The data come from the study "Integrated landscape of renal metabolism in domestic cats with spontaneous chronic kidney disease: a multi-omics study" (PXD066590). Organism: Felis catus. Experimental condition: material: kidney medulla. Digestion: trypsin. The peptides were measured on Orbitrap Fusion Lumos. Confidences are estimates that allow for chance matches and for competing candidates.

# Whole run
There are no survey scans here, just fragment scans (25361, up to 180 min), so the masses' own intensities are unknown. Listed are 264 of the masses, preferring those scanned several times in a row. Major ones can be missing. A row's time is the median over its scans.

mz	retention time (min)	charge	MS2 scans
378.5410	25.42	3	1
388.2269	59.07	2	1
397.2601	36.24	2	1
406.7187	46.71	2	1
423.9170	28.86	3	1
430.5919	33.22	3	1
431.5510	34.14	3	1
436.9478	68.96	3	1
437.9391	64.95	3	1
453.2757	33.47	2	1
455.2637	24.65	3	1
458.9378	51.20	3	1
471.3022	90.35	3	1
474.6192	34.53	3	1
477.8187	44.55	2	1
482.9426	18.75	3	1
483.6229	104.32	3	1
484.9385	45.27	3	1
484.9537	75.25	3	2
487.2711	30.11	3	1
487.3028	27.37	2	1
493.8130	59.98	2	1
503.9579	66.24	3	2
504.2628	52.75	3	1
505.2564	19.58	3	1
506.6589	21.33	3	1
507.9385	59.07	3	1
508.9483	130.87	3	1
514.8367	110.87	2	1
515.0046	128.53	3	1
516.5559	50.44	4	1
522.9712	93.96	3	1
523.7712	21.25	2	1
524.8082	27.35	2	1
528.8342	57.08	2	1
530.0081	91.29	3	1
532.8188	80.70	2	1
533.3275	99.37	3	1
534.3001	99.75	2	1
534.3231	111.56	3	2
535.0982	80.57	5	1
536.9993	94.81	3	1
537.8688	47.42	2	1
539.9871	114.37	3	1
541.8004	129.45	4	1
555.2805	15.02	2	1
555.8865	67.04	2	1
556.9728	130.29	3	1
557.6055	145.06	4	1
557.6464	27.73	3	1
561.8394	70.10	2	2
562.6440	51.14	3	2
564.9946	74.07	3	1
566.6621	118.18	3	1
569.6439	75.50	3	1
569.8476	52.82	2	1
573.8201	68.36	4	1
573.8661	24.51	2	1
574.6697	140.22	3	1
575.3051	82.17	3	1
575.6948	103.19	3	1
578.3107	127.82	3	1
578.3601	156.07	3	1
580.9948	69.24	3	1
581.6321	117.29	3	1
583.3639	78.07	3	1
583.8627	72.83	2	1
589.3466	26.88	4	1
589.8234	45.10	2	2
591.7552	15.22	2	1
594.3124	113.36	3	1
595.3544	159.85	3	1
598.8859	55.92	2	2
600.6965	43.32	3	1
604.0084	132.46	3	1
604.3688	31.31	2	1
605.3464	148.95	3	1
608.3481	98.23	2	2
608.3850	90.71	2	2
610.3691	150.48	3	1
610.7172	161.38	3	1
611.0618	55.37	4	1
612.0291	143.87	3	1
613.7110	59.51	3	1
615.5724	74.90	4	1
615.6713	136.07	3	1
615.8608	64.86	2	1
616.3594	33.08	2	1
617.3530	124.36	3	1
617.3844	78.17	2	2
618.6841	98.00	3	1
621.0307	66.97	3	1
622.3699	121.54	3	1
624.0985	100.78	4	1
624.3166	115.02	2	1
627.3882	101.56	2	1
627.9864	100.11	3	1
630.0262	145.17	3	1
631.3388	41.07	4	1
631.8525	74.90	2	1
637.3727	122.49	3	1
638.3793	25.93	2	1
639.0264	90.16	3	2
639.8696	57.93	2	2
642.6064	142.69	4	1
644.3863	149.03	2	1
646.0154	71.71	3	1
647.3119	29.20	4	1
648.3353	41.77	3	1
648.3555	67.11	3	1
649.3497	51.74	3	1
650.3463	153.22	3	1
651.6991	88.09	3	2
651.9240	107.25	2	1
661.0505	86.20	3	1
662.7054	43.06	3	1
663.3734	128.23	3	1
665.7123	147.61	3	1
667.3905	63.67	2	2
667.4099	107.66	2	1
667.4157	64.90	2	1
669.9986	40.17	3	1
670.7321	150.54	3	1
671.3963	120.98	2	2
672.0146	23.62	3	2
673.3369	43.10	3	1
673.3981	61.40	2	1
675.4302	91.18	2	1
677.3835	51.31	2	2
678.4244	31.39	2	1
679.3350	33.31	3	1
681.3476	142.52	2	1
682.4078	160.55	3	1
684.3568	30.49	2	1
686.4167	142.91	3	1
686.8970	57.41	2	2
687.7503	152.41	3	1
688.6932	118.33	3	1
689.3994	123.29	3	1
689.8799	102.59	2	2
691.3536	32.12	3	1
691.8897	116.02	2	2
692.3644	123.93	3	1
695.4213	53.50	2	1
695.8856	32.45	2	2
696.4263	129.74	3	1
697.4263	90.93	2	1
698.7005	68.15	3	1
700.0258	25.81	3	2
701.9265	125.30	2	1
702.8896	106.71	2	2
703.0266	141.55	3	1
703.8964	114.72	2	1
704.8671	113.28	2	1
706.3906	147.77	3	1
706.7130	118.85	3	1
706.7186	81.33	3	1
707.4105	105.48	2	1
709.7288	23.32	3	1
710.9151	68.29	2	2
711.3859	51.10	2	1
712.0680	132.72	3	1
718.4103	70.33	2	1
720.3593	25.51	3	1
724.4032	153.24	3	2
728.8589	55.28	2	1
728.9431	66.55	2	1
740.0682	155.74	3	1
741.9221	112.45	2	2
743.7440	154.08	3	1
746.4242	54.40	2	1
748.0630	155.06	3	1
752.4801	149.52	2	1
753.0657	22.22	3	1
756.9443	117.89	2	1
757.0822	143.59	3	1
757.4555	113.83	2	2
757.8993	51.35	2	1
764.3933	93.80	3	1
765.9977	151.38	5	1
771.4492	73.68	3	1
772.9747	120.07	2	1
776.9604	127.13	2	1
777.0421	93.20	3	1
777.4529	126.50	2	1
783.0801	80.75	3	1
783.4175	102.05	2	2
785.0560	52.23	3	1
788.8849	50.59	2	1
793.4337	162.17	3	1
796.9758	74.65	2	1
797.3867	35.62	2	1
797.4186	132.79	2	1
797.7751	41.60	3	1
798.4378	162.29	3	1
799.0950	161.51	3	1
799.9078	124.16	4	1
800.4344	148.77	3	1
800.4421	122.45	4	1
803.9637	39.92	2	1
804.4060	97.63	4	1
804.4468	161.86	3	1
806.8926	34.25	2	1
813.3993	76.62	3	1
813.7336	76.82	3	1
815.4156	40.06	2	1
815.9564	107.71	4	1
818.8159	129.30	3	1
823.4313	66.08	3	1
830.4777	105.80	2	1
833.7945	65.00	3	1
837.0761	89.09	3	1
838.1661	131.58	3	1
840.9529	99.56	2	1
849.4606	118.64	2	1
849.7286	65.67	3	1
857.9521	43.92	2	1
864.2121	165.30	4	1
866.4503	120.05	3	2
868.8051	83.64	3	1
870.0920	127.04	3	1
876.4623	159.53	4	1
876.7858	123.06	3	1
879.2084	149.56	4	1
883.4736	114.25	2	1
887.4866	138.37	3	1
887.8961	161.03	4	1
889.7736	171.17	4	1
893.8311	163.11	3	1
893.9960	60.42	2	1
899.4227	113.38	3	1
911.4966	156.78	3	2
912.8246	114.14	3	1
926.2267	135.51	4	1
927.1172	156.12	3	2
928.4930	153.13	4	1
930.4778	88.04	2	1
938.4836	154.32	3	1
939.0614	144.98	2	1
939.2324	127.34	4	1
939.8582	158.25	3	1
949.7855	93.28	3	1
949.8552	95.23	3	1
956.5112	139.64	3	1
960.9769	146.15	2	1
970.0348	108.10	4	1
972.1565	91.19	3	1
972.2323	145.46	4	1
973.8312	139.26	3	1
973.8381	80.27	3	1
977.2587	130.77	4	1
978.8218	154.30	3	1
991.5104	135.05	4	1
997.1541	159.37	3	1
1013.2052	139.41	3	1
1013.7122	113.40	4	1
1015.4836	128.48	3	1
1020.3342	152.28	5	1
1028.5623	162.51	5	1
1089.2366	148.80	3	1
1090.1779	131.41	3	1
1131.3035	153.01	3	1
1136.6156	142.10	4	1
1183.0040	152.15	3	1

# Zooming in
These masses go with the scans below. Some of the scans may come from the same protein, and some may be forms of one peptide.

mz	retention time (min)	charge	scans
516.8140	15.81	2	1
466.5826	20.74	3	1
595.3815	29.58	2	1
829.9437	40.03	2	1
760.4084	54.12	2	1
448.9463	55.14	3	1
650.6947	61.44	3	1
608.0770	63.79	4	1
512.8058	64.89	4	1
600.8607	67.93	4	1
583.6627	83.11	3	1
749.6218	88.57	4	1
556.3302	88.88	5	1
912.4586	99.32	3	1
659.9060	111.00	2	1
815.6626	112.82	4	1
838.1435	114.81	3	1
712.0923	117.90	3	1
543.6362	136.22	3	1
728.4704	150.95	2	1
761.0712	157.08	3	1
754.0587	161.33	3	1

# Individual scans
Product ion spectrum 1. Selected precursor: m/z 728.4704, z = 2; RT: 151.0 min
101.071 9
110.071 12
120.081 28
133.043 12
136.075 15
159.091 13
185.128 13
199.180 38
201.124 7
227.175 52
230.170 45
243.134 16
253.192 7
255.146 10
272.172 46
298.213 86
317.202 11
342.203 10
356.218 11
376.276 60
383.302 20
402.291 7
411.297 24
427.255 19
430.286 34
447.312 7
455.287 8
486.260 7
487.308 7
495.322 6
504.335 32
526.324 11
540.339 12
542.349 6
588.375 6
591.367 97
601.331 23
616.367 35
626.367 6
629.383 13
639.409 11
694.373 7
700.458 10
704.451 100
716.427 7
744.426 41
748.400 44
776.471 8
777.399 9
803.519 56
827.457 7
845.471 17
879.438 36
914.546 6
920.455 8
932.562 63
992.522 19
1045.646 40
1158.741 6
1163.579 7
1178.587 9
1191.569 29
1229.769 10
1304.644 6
ID: LIALLEVLSQK[+229.1629] [confident, 99%]
Protein: Calponin-homology (CH) domain-containing protein (FLNA, A0ABI7VSR4)
Peak labels:
- 376.276: y1 +K[+229.1629]
- 504.335: y2 +Q
- 591.367: y3 +S
- 704.451: y4 +L
- 803.519: y5 +V
- 932.562: y6 +E
- 1045.646: y7 +L
- 1229.769: y9 +AL
- 227.175: b2 +LI
- 298.213: b3 +A
- 411.297: b4 +L
- 487.308: y2-NH3
- 914.546: y6-H2O
- 199.180: a2
- 383.302: a4
- 185.128: int. IA
- 201.124: int. LS
- 243.134: int. LE
- 342.203: int. LEV
- 356.218: int. LLE
- 427.255: int. ALLE
- 455.287: int. LLEV
- 101.071: immonium Q
- 230.170: whole tag

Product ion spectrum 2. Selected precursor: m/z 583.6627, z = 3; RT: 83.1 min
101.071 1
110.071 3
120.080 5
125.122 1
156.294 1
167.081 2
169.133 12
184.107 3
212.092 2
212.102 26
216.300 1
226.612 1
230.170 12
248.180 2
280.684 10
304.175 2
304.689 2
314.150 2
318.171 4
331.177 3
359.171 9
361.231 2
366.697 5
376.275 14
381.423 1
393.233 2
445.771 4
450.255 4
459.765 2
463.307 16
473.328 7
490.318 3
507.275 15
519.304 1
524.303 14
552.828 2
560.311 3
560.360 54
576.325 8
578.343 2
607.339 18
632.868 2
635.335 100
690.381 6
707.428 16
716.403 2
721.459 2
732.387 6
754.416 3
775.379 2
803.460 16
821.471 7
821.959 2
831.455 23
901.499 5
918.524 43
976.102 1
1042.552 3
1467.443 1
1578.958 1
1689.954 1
ID: [+229.1629]-YGGQPVPNFPSK[+229.1629] [confident, 99%]
Protein: Calponin-homology (CH) domain-containing protein (FLNA, A0ABI7VSR4)
Peak labels:
- 376.275: y1 +K[+229.1629]
- 463.307: y2 +S
- 560.360: y3 +P
- 280.684: y3^2
- 707.428: y4 +F
- 821.471: y5 +N
- 918.524: y6 +P
- 459.765: y6^2
- 393.233: b1 +[+229.1629]-Y
- 450.255: b2 +G
- 507.275: b3 +G
- 635.335: b4 +Q
- 732.387: b5 +P
- 831.455: b6 +V
- 1042.552: b8 +PN
- 803.460: y5-H2O
- 901.499: y6-NH3
- 607.339: a4
- 184.107: int. PN-CO
- 212.102: int. PN
- 359.171: int. PNF
- 101.071: immonium Q
- 120.080: immonium F
- 230.170: whole tag

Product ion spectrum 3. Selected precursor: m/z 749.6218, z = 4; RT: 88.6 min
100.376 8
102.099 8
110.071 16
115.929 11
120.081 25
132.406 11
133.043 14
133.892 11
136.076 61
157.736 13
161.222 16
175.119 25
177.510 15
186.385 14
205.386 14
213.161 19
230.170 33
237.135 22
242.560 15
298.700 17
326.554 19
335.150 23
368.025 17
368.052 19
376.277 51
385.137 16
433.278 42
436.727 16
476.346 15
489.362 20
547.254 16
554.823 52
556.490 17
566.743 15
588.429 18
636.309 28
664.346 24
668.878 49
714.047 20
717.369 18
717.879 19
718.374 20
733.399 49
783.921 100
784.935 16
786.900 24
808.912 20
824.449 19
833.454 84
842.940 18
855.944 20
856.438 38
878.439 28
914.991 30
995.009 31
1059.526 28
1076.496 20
ID: VHSPSGALEEC[+57.0215]YVTEIDQDK[+229.1629]YAVR [confident, 99%]
Protein: Calponin-homology (CH) domain-containing protein (FLNA, A0ABI7VSR4)
Peak labels:
- 175.119: y1 +R
- 433.278: y5^2
- 554.823: y7^2 +QD
- 668.878: y9^2 +ID
- 733.399: y10^2 +E
- 783.921: y11^2 +T
- 833.454: y12^2 +V
- 914.991: y13^2 +Y
- 995.009: y14^2 +C[+57.0215]
- 1059.526: y15^2 +E
- 237.135: b2 +VH
- 636.309: b7
- 878.439: b9 +LE
- 824.449: y12-H2O^2
- 547.254: b6-H2O
- 110.071: immonium H
- 133.043: immonium C(cam)
- 136.076: immonium Y
- 230.170: whole tag

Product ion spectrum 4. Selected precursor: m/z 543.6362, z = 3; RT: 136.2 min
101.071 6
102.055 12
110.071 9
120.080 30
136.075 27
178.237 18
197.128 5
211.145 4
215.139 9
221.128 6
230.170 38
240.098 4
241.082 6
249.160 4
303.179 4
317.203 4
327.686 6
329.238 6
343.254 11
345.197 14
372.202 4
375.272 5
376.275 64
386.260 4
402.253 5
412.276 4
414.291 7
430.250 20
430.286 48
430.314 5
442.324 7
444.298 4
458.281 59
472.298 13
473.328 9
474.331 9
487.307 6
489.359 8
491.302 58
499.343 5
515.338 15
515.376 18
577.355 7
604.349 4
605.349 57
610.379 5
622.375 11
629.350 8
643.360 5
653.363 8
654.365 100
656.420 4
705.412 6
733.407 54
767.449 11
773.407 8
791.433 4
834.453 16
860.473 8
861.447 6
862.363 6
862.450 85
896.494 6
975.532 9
ID: [+229.1629]-DIFQEIYDK[+229.1629] [confident, 99%]
Protein: Isocitrate dehydrogenase [NADP] (IDH1, A0ABI7YFB6)
Peak labels:
- 376.275: y1 +K[+229.1629]
- 491.302: y2 +D
- 654.365: y3 +Y
- 327.686: y3^2
- 767.449: y4 +I
- 896.494: y5 +E
- 345.197: b1 +[+229.1629]-D
- 458.281: b2 +I
- 605.349: b3 +F
- 733.407: b4 +Q
- 862.450: b5 +E
- 975.532: b6 +I
- 317.203: a1
- 430.286: a2
- 577.355: a3
- 705.412: a4
- 834.453: a5
- 101.071: immonium Q
- 102.055: immonium E
- 120.080: immonium F
- 136.075: immonium Y
- 230.170: whole tag

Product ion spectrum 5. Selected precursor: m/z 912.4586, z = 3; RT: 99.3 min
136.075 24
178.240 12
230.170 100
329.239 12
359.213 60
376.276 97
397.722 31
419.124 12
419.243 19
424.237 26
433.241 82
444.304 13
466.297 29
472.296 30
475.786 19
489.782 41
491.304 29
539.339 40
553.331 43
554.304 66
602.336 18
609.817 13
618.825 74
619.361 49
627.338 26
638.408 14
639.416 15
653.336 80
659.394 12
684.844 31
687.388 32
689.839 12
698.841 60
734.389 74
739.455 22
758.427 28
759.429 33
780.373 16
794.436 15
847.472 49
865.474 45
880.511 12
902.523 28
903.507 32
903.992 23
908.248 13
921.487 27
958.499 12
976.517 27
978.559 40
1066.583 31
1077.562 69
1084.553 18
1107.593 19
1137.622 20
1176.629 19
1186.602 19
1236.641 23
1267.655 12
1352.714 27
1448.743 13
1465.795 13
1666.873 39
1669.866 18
ID: [+229.1629]-VHSPSGALEEC[+57.0215]YVTEIDQDK[+229.1629] [confident, 99%]
Protein: Calponin-homology (CH) domain-containing protein (FLNA, A0ABI7VSR4)
Peak labels:
- 376.276: y1 +K[+229.1629]
- 491.304: y2 +D
- 619.361: y3 +Q
- 734.389: y4 +D
- 847.472: y5 +I
- 424.237: y5^2
- 976.517: y6 +E
- 1077.562: y7 +T
- 1176.629: y8 +V
- 329.239: b1 +[+229.1629]-V
- 466.297: b2 +H
- 553.331: b3 +S
- 794.436: b6 +PSG
- 397.722: b6^2
- 865.474: b7 +A
- 433.241: b7^2
- 978.559: b8 +L
- 489.782: b8^2
- 1107.593: b9 +E
- 554.304: b9^2
- 1236.641: b10 +E
- 618.825: b10^2
- 698.841: b11^2 +C[+57.0215]
- 780.373: b12^2 +Y
- 602.336: y3-NH3
- 958.499: y6-H2O
- 609.817: b10-H2O^2
- 689.839: b11-H2O^2
- 419.124: int. EEC[+57.0215]
- 136.075: immonium Y
- 230.170: whole tag

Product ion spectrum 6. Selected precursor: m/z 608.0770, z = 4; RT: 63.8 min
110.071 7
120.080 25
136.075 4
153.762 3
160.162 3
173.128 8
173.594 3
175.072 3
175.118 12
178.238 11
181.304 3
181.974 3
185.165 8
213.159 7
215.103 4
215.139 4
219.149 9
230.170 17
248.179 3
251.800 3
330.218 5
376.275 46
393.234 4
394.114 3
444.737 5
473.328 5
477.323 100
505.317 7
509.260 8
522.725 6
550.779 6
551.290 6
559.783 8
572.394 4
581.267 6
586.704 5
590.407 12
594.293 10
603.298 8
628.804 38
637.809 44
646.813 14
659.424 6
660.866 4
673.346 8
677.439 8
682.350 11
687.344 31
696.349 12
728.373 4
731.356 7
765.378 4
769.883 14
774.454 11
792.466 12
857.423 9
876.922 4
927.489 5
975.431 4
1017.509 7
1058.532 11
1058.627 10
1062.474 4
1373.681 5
ID: LVSNHSLHETSSVFVDSLTK[+229.1629] [confident, 99%]
Protein: Calponin-homology (CH) domain-containing protein (FLNA, A0ABI7VSR4)
Peak labels:
- 376.275: y1 +K[+229.1629]
- 477.323: y2 +T
- 590.407: y3 +L
- 677.439: y4 +S
- 792.466: y5 +D
- 213.159: b2 +LV
- 551.290: b5 +SNH
- 444.737: b8^2 +SLH
- 1017.509: b9 +E
- 509.260: b9^2
- 559.783: b10^2 +T
- 603.298: b11^2 +S
- 646.813: b12^2 +S
- 696.349: b13^2 +V
- 769.883: b14^2 +F
- 876.922: b16^2 +VD
- 572.394: y3-H2O
- 659.424: y4-H2O
- 330.218: y4-H2O^2
- 774.454: y5-H2O
- 550.779: b10-H2O^2
- 594.293: b11-H2O^2
- 637.809: b12-H2O^2
- 1373.681: b13-H2O
- 687.344: b13-H2O^2
- 185.165: a2
- 175.072: int. SS
- 215.103: int. VD
- 215.139: int. LT
- 110.071: immonium H
- 120.080: immonium F
- 230.170: whole tag

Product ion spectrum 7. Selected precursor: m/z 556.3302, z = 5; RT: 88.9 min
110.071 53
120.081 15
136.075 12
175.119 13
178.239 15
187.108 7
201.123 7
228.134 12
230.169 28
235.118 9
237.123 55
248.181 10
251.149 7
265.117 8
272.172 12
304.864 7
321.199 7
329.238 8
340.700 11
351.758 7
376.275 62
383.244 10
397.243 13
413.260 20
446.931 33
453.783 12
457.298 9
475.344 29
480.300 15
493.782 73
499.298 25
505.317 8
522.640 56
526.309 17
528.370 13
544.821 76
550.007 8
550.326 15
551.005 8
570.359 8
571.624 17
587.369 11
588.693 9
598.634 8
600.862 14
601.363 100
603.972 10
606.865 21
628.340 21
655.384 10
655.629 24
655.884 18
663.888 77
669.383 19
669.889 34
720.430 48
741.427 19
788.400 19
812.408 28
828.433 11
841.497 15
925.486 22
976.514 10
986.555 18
ID: [+229.1629]-LDSGK[+229.1629]ELHINLIPNK[+229.1629]QDR [confident, 99%]
Protein: Heat shock protein 90 alpha family class A member 1 (HSP90AA1, A0ABI7XXT9)
Peak labels:
- 175.119: y1 +R
- 986.555: y6
- 493.782: y6^2
- 550.326: y7^2 +I
- 606.865: y8^2 +L
- 663.888: y9^2 +N
- 720.430: y10^2 +I
- 526.309: y11^3 +H
- 480.300: b5^2
- 544.821: b6^2 +E
- 601.363: b7^2 +L
- 669.889: b8^2 +H
- 446.931: b8^3
- 522.640: b10^3 +IN
- 228.134: int. IN
- 251.149: int. LH
- 110.071: immonium H
- 230.169: whole tag

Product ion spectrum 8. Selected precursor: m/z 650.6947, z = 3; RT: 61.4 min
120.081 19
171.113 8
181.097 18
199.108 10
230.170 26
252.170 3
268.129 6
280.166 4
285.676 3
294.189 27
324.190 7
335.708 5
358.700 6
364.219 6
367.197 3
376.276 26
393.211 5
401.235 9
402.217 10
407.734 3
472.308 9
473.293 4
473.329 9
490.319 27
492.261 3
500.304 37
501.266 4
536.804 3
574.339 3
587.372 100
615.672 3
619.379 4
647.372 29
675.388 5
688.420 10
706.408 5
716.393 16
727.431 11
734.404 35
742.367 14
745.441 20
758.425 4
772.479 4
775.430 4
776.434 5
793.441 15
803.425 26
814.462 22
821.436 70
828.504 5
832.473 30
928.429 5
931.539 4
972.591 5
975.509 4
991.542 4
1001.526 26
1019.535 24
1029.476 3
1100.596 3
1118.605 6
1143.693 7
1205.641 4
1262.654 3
ID: [+229.1629]-GNVFSSPTVSGTPNK[+229.1629] [confident, 99%]
Protein: Caldesmon 1 (CALD1, A0ABI7WYJ1)
Peak labels:
- 376.276: y1 +K[+229.1629]
- 490.319: y2 +N
- 587.372: y3 +P
- 294.189: y3^2
- 688.420: y4 +T
- 745.441: y5 +G
- 832.473: y6 +S
- 931.539: y7 +V
- 775.430: y13^2
- 401.235: b2 +[+229.1629]-GN
- 500.304: b3 +V
- 647.372: b4 +F
- 734.404: b5 +S
- 821.436: b6 +S
- 1019.535: b8 +PT
- 1118.605: b9 +V
- 1205.641: b10 +S
- 1262.654: b11 +G
- 473.293: y2-NH3
- 285.676: y3-NH3^2
- 335.708: y4-H2O^2
- 727.431: y5-H2O
- 364.219: y5-H2O^2
- 814.462: y6-H2O
- 407.734: y6-H2O^2
- 716.393: b5-H2O
- 803.425: b6-H2O
- 1001.526: b8-H2O
- 1100.596: b9-H2O
- 472.308: a3
- 619.379: a4
- 706.408: a5
- 793.441: a6
- 991.542: a8
- 171.113: int. PT-CO
- 181.097: int. PT-H2O
- 199.108: int. PT
- 120.081: immonium F
- 230.170: whole tag
Apparently also in the isolation window: [+229.1629]-ASSVTTFTGEPNVC[+57.0215]PR (3+), giving b4 574.339, b5 675.388, y6 742.367, b6 776.434, y8 928.429, y9 1029.476

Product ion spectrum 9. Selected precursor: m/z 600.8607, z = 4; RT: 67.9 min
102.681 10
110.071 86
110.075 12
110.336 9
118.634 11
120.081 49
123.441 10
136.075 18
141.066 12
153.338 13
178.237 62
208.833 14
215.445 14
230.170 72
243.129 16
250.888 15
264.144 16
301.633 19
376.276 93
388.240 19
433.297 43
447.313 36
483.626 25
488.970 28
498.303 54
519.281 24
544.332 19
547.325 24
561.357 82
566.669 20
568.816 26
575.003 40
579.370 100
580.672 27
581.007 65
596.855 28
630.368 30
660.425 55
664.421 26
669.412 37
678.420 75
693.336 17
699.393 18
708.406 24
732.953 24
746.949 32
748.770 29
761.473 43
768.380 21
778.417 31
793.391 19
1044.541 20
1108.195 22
ID: [+229.1629]-TGIELGK[+229.1629]PTHFTVNAK[+229.1629] [confident, 99%]
Protein: Calponin-homology (CH) domain-containing protein (FLNA, A0ABI7VSR4)
Peak labels:
- 376.276: y1 +K[+229.1629]
- 447.313: y2 +A
- 561.357: y3 +N
- 660.425: y4 +V
- 761.473: y5 +T
- 388.240: b2 +[+229.1629]-TG
- 630.368: b4 +IE
- 579.370: b7^2 +LGK[+229.1629]
- 678.420: b9^2 +PT
- 746.949: b10^2 +H
- 498.303: b10^3
- 547.325: b11^3 +F
- 581.007: b12^3 +T
- 544.332: y3-NH3
- 669.412: b9-H2O^2
- 110.071: immonium H
- 120.081: immonium F
- 230.170: whole tag

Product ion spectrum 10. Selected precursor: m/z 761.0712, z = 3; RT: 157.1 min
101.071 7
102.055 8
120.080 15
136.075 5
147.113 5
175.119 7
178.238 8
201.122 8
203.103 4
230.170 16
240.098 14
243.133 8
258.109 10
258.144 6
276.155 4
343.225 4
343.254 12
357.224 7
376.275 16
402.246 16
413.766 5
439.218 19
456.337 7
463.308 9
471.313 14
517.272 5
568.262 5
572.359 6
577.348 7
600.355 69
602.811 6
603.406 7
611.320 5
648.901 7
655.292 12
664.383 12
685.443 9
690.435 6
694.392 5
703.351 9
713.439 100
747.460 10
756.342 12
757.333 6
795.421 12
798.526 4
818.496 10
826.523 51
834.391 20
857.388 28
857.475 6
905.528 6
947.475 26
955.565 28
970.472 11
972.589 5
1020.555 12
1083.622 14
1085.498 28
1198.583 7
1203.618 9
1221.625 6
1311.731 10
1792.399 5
ID: [+229.1629]-LLFSGASDNSIIMWDIGGR [probable, 90%]
Protein: FYVE-type domain-containing protein (WDFY1, A0ABI7ZIZ5)
Peak labels:
- 175.119: y1 +R
- 402.246: y4 +IGG
- 517.272: y5 +D
- 703.351: y6 +W
- 834.391: y7 +M
- 947.475: y8 +I
- 343.254: b1 +[+229.1629]-L
- 456.337: b2 +L
- 603.406: b3 +F
- 690.435: b4 +S
- 747.460: b5 +G
- 818.496: b6 +A
- 905.528: b7 +S
- 1020.555: b8 +D
- 1221.625: b10 +NS
- 1203.618: b10-H2O
- 120.080: immonium F
- 230.170: whole tag

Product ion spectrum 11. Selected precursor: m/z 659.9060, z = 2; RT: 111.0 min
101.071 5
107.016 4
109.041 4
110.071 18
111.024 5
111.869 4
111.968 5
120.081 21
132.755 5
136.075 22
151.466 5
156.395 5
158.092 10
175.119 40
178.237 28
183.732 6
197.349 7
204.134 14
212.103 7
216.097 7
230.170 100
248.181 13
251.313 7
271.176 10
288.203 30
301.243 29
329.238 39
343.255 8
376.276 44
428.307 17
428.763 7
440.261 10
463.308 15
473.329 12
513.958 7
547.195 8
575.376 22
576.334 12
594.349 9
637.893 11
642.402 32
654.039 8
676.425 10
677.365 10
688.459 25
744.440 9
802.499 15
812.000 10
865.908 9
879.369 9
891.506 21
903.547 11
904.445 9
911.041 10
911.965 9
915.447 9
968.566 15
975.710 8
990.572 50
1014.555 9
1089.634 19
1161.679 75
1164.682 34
ID: [+229.1629]-VVFLNTQLR [confident, 99%]
Protein: Carboxypeptidase N subunit 2 (CPN2, A0ABI7ZCT4)
Peak labels:
- 175.119: y1 +R
- 288.203: y2 +L
- 744.440: y6
- 891.506: y7 +F
- 990.572: y8 +V
- 329.238: b1 +[+229.1629]-V
- 428.307: b2 +V
- 575.376: b3 +F
- 688.459: b4 +L
- 802.499: b5 +N
- 903.547: b6 +T
- 158.092: y1-NH3
- 271.176: y2-NH3
- 301.243: a1
- 101.071: immonium Q
- 120.081: immonium F
- 230.170: whole tag

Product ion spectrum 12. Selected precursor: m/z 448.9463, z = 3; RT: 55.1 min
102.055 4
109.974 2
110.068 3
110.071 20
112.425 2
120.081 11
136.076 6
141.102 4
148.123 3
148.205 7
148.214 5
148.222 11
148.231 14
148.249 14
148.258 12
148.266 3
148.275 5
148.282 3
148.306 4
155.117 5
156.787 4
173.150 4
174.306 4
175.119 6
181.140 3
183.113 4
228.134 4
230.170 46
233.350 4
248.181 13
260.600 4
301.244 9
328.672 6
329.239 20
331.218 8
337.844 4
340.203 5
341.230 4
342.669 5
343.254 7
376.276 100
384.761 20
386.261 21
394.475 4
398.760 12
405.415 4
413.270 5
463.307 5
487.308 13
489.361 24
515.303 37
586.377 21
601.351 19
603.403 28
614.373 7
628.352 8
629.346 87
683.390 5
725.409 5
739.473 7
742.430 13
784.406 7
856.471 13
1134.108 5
ID: [+229.1629]-VGENLNIK[+229.1629] [confident, 99%]
Protein: Isocitrate dehydrogenase [NADP] (IDH1, A0ABI7YFB6)
Peak labels:
- 376.276: y1 +K[+229.1629]
- 489.361: y2 +I
- 603.403: y3 +N
- 329.239: b1 +[+229.1629]-V
- 386.261: b2 +G
- 515.303: b3 +E
- 629.346: b4 +N
- 742.430: b5 +L
- 856.471: b6 +N
- 586.377: y3-NH3
- 725.409: b5-NH3
- 301.244: a1
- 487.308: a3
- 601.351: a4
- 228.134: int. NL
- 102.055: immonium E
- 230.170: whole tag

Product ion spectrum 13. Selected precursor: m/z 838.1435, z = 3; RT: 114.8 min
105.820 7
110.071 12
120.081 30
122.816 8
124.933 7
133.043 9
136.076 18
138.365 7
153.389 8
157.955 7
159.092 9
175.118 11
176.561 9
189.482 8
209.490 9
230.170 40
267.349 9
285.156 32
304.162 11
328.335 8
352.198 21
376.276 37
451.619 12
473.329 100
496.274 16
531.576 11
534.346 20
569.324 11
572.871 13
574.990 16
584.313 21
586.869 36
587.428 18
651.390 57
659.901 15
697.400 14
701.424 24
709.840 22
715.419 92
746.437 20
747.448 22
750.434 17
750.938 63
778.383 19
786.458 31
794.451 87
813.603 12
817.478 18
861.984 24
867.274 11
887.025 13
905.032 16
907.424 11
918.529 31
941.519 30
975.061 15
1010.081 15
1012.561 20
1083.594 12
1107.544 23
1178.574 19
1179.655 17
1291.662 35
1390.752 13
ID: [+229.1629]-K[+229.1629]LLETEEQAAFPLGGTPPR [confident, 99%]
Protein: Amine oxidase (AOC3, A0ABI7X855)
Peak labels:
- 175.118: y1 +R
- 584.313: y6
- 697.400: y7 +L
- 794.451: y8 +P
- 941.519: y9 +F
- 1012.561: y10 +A
- 1083.594: y11 +A
- 587.428: b1 +[+229.1629]-K[+229.1629]
- 813.603: b3 +LL
- 586.869: b6^2 +ETE
- 651.390: b7^2 +E
- 715.419: b8^2 +Q
- 750.938: b9^2 +A
- 786.458: b10^2 +A
- 352.198: y3-NH3
- 120.081: immonium F
- 230.170: whole tag

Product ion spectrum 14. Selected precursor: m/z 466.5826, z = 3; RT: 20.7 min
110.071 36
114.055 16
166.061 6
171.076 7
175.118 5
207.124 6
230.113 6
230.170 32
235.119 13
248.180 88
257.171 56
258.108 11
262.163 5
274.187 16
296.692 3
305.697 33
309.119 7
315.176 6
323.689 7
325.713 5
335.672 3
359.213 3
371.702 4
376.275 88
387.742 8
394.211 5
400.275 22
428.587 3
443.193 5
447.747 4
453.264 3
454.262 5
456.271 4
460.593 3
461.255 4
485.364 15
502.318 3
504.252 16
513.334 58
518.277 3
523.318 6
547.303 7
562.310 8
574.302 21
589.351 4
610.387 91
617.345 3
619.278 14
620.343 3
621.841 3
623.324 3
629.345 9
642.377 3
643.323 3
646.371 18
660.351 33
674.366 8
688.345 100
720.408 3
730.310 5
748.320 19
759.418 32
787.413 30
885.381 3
ID: [+229.1629]-LGIHEDSQNR [probable, 90%]
Protein: Heat shock protein 90 alpha family class A member 1 (HSP90AA1, A0ABI7XXT9)
Peak labels:
- 175.118: y1 +R
- 504.252: y4 +SQN
- 619.278: y5 +D
- 748.320: y6 +E
- 885.381: y7 +H
- 443.193: y7^2
- 400.275: b2 +[+229.1629]-LG
- 325.713: b4^2 +IH
- 447.747: b6^2 +ED
- 730.310: y6-H2O
- 485.364: a3
- 110.071: immonium H
- 230.170: whole tag

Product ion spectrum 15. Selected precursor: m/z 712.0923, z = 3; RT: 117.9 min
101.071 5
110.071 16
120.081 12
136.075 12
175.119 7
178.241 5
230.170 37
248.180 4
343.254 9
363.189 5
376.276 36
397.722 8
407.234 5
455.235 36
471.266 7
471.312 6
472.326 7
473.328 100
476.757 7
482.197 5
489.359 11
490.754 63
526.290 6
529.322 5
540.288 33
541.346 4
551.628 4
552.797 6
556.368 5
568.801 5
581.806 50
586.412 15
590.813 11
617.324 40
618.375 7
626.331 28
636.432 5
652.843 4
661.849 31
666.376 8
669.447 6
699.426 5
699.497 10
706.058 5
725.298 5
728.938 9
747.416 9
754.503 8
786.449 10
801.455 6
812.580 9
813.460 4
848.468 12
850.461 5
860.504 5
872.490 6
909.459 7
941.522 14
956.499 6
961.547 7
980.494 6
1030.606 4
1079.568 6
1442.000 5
ID: [+229.1629]-IEGHQDAVTAALLIPK[+229.1629] [confident, 99%]
Protein: FYVE-type domain-containing protein (WDFY1, A0ABI7ZIZ5)
Peak labels:
- 376.276: y1 +K[+229.1629]
- 473.328: y2 +P
- 586.412: y3 +I
- 699.497: y4 +L
- 812.580: y5 +L
- 343.254: b1 +[+229.1629]-I
- 529.322: b3 +EG
- 666.376: b4 +H
- 397.722: b5^2 +Q
- 909.459: b6 +D
- 455.235: b6^2
- 980.494: b7 +A
- 490.754: b7^2
- 1079.568: b8 +V
- 540.288: b8^2
- 590.813: b9^2 +T
- 626.331: b10^2 +A
- 661.849: b11^2 +A
- 581.806: b9-H2O^2
- 617.324: b10-H2O^2
- 652.843: b11-H2O^2
- 101.071: immonium Q
- 110.071: immonium H
- 230.170: whole tag

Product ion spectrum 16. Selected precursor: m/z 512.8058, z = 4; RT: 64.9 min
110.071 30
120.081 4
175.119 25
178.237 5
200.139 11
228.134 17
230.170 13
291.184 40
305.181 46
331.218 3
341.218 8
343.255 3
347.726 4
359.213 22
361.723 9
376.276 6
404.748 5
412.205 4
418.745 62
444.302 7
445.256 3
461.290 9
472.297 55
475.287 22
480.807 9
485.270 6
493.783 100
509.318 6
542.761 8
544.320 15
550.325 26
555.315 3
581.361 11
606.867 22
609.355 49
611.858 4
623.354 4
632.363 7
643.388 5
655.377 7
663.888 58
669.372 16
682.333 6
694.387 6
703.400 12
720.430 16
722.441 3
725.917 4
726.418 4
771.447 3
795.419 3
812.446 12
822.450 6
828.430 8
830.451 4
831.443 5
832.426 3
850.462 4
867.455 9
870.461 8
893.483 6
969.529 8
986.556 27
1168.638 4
Compared with scan 7, this peptide measures about 729.42 Da lighter. Shared peaks include scan 7's y1, y6, y6^2, y7^2, y8^2, y9^2 and y10^2. Moved by the same mass, divided by the ion's charge: that scan's b8^2 to 305.181 (b3^2 here).
ID: [+229.1629]-ELHINLIPNK[+229.1629]QDR [confident, 99%]
Protein: Heat shock protein 90 alpha family class A member 1 (HSP90AA1, A0ABI7XXT9)
Peak labels:
- 175.119: y1 +R
- 445.256: y5^2
- 986.556: y6 +P
- 493.783: y6^2
- 550.325: y7^2 +I
- 606.867: y8^2 +L
- 663.888: y9^2 +N
- 720.430: y10^2 +I
- 359.213: b1 +[+229.1629]-E
- 472.297: b2 +L
- 609.355: b3 +H
- 305.181: b3^2
- 722.441: b4 +I
- 361.723: b4^2
- 418.745: b5^2 +N
- 475.287: b6^2 +L
- 969.529: y6-NH3
- 485.270: y6-NH3^2
- 655.377: y9-NH3^2
- 331.218: a1
- 444.302: a2
- 581.361: a3
- 200.139: int. IN-CO
- 228.134: int. IN
- 341.218: int. INL
- 812.446: int. PNK[+229.1629]QD
- 110.071: immonium H
- 230.170: whole tag

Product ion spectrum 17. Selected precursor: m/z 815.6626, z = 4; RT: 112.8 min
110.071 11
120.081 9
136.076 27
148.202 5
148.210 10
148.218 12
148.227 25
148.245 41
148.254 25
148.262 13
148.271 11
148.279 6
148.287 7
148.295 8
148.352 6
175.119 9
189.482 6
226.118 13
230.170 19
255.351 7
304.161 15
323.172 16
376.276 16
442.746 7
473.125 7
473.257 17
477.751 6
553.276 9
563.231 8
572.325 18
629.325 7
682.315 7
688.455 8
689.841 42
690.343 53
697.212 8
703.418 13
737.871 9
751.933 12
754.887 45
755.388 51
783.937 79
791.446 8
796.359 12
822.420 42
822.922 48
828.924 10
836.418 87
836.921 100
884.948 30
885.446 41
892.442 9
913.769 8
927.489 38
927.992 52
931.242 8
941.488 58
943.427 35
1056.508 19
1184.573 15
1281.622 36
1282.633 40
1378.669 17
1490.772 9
ID: [+229.1629]-ENVPENNRPATGYPLPPQIFNESQYR [confident, 99%]
Protein: SH3 domain-binding glutamic acid-rich-like protein 1 (SH3BGRL, A0ABI7VRT6)
Peak labels:
- 175.119: y1 +R
- 553.276: y4 +SQY
- 682.315: y5 +E
- 796.359: y6 +N
- 943.427: y7 +F
- 1056.508: y8 +I
- 1184.573: y9 +Q
- 1281.622: y10 +P
- 1378.669: y11 +P
- 689.841: y11^2
- 473.257: b2 +[+229.1629]-EN
- 572.325: b3 +V
- 754.887: b12^2
- 836.418: b13^2 +Y
- 884.948: b14^2 +P
- 941.488: b15^2 +L
- 737.871: y12-NH3^2
- 323.172: int. PPQ
- 120.081: immonium F
- 136.076: immonium Y
- 230.170: whole tag
- 690.343: y11^2 iso1
- 755.388: b12^2 iso1
- 836.921: b13^2 iso1
- 885.446: b14^2 iso1
- 1282.633: y10 iso1

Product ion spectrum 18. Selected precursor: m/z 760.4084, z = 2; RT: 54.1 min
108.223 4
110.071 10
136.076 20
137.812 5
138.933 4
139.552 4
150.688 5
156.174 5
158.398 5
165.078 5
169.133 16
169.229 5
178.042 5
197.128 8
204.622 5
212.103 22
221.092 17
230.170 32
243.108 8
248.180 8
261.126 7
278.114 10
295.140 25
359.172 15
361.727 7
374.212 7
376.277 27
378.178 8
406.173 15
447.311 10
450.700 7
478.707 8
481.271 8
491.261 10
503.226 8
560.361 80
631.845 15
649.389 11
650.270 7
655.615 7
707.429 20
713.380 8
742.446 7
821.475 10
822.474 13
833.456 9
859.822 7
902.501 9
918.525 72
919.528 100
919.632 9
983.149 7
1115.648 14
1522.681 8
Against scan 2, this peptide measures about 229.16 Da lighter. The peaks in common include scan 2's y1, y3, y4, y5 and y6. Shifted by that mass: that scan's b2 to 221.092, b3 to 278.114, b4 to 406.173, b5 to 503.226.
ID: YGGQPVPNFPSK[+229.1629] [confident, 99%]
Protein: Calponin-homology (CH) domain-containing protein (FLNA, A0ABI7VSR4)
Peak labels:
- 376.277: y1 +K[+229.1629]
- 560.361: y3 +PS
- 707.429: y4 +F
- 821.475: y5 +N
- 918.525: y6 +P
- 221.092: b2 +YG
- 278.114: b3 +G
- 406.173: b4 +Q
- 503.226: b5 +P
- 378.178: a4
- 243.108: int. GGQ
- 359.172: int. PNF
- 136.076: immonium Y
- 230.170: whole tag

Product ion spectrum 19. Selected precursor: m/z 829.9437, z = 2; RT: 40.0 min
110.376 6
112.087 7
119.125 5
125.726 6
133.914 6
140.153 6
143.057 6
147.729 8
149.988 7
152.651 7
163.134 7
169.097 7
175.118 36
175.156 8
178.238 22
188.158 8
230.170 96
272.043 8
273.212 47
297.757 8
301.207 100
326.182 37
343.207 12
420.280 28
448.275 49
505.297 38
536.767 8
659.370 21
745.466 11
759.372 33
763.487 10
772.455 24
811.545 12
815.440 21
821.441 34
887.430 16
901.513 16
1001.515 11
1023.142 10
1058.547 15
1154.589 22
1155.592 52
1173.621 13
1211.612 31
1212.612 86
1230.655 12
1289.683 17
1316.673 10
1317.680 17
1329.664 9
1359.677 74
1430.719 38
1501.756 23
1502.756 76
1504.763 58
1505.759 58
ID: [+229.1629]-AFGPGLQGGSAGSPAR [confident, 99%]
Protein: Calponin-homology (CH) domain-containing protein (FLNA, A0ABI7VSR4)
Peak labels:
- 175.118: y1 +R
- 343.207: y3 +PA
- 759.372: y9
- 887.430: y10 +Q
- 1154.589: y13 +PGL
- 1211.612: y14 +G
- 301.207: b1 +[+229.1629]-A
- 448.275: b2 +F
- 505.297: b3 +G
- 659.370: b5 +PG
- 772.455: b6 +L
- 1316.673: b13
- 326.182: y3-NH3
- 1155.592: b11-NH3
- 1212.612: b12-NH3
- 273.212: a1
- 420.280: a2
- 169.097: int. PA
- 112.087: immonium R-NH3
- 230.170: whole tag

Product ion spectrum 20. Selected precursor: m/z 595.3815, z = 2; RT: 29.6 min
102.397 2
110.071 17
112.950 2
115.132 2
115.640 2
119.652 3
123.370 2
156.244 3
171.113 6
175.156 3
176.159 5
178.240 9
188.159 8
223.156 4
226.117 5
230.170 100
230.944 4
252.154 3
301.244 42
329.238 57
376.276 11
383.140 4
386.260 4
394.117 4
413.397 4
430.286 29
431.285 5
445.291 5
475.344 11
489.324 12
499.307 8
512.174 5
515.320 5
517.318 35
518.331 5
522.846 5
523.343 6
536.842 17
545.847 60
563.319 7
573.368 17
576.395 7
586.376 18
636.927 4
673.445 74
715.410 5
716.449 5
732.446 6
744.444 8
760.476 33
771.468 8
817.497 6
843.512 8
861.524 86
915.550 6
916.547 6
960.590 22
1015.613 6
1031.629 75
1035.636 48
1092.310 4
ID: [+229.1629]-VTSPTK[+229.1629]V [confident, 99%]
Protein: Caldesmon 1 (CALD1, A0ABI7WYJ1)
Peak labels:
- 475.344: y2 +K[+229.1629]V
- 576.395: y3 +T
- 673.445: y4 +P
- 760.476: y5 +S
- 861.524: y6 +T
- 329.238: b1 +[+229.1629]-V
- 430.286: b2 +T
- 517.318: b3 +S
- 536.842: b6^2 +PTK[+229.1629]
- 843.512: y6-H2O
- 499.307: b3-H2O
- 301.244: a1
- 489.324: a3
- 586.376: parent-H2O^2
- 230.170: whole tag

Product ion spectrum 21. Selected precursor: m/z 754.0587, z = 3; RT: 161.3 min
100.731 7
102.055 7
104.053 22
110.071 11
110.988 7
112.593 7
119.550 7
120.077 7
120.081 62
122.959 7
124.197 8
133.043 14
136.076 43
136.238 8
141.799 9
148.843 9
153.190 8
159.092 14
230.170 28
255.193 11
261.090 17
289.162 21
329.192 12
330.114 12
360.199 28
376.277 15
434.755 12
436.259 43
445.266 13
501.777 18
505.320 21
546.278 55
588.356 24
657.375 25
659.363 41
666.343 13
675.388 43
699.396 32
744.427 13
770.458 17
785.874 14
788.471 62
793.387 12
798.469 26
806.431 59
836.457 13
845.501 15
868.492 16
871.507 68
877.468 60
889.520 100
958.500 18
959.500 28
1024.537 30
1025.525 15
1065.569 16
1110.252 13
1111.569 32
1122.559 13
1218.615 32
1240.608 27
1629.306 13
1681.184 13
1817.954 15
ID: [+229.1629]-LSASSLTMESFAFLWAGGR [confident, 99%]
Protein: Uncharacterized protein (HNRNPU, A0ABI7WLZ7)
Peak labels:
- 289.162: y3 +GGR
- 360.199: y4 +A
- 546.278: y5 +W
- 659.363: y6 +L
- 806.431: y7 +F
- 877.468: y8 +A
- 1024.537: y9 +F
- 1111.569: y10 +S
- 1240.608: y11 +E
- 588.356: b4
- 675.388: b5 +S
- 788.471: b6 +L
- 889.520: b7 +T
- 657.375: b5-H2O
- 770.458: b6-H2O
- 871.507: b7-H2O
- 1218.615: b10-H2O
- 261.090: int. ME
- 102.055: immonium E
- 104.053: immonium M
- 120.081: immonium F
- 159.092: immonium W
- 230.170: whole tag

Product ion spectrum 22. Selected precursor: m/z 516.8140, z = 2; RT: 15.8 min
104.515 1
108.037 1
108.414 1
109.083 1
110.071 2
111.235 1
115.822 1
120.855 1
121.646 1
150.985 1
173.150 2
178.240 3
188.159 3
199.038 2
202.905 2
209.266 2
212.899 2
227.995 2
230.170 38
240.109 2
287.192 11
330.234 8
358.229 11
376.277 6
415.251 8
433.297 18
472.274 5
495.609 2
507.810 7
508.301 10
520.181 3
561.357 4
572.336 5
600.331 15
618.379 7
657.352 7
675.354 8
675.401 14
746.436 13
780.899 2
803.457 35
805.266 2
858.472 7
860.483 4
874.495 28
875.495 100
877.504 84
ID: [+229.1629]-GAGGQGK[+229.1629] [confident, 99%]
Protein: Calponin-homology (CH) domain-containing protein (FLNA, A0ABI7VSR4)
Peak labels:
- 376.277: y1 +K[+229.1629]
- 433.297: y2 +G
- 561.357: y3 +Q
- 618.379: y4 +G
- 675.401: y5 +G
- 746.436: y6 +A
- 287.192: b1 +[+229.1629]-G
- 358.229: b2 +A
- 415.251: b3 +G
- 472.274: b4 +G
- 600.331: b5 +Q
- 657.352: b6 +G
- 330.234: a2
- 572.336: a5
- 507.810: parent-H2O^2
- 508.301: parent-NH3^2
- 230.170: whole tag

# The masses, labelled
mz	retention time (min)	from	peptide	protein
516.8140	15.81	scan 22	[+229.1629]-GAGGQGK[+229.1629]	FLNA
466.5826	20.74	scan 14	[+229.1629]-LGIHEDSQNR	HSP90AA1
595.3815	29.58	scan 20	[+229.1629]-VTSPTK[+229.1629]V	CALD1
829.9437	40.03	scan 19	[+229.1629]-AFGPGLQGGSAGSPAR	FLNA
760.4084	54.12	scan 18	YGGQPVPNFPSK[+229.1629]	FLNA
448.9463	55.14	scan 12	[+229.1629]-VGENLNIK[+229.1629]	IDH1
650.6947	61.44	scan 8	[+229.1629]-GNVFSSPTVSGTPNK[+229.1629]	CALD1
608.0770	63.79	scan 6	LVSNHSLHETSSVFVDSLTK[+229.1629]	FLNA
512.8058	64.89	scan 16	[+229.1629]-ELHINLIPNK[+229.1629]QDR	HSP90AA1
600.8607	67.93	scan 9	[+229.1629]-TGIELGK[+229.1629]PTHFTVNAK[+229.1629]	FLNA
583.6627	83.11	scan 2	[+229.1629]-YGGQPVPNFPSK[+229.1629]	FLNA
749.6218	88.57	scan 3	VHSPSGALEEC[+57.0215]YVTEIDQDK[+229.1629]YAVR	FLNA
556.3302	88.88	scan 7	[+229.1629]-LDSGK[+229.1629]ELHINLIPNK[+229.1629]QDR	HSP90AA1
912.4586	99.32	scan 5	[+229.1629]-VHSPSGALEEC[+57.0215]YVTEIDQDK[+229.1629]	FLNA
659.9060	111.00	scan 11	[+229.1629]-VVFLNTQLR	CPN2
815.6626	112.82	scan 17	[+229.1629]-ENVPENNRPATGYPLPPQIFNESQYR	SH3BGRL
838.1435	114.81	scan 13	[+229.1629]-K[+229.1629]LLETEEQAAFPLGGTPPR	AOC3
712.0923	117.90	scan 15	[+229.1629]-IEGHQDAVTAALLIPK[+229.1629]	WDFY1
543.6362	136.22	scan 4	[+229.1629]-DIFQEIYDK[+229.1629]	IDH1
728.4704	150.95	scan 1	LIALLEVLSQK[+229.1629]	FLNA
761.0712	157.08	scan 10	[+229.1629]-LLFSGASDNSIIMWDIGGR	WDFY1
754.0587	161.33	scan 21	[+229.1629]-LSASSLTMESFAFLWAGGR	HNRNPU

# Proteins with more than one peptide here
- Scans 1, 2, 3, 5, 6, 9, 18, 19 and 22: 8 peptides of Calponin-homology (CH) domain-containing protein (FLNA, A0ABI7VSR4). These scans cover residues 77-87, 885-900, 997-1003, 1072-1087, 1235-1246, 2368-2391 and 2521-2540 of its 2647 residues.
- Scans 4 and 12: 2 peptides of Isocitrate dehydrogenase [NADP] (IDH1, A0ABI7YFB6). These scans cover residues 225-233 and 412-419 of its 425 residues.
- Scans 7, 14 and 16: 3 peptides of Heat shock protein 90 alpha family class A member 1 (HSP90AA1, A0ABI7XXT9). These scans cover residues 125-142 and 503-512 of its 788 residues.
- Scans 8 and 20: 2 peptides of Caldesmon 1 (CALD1, A0ABI7WYJ1). These scans cover residues 716-730 and 784-790 of its 790 residues.
- Scans 10 and 15: 2 peptides of FYVE-type domain-containing protein (WDFY1, A0ABI7ZIZ5). These scans cover residues 20-35 and 213-231 of its 410 residues.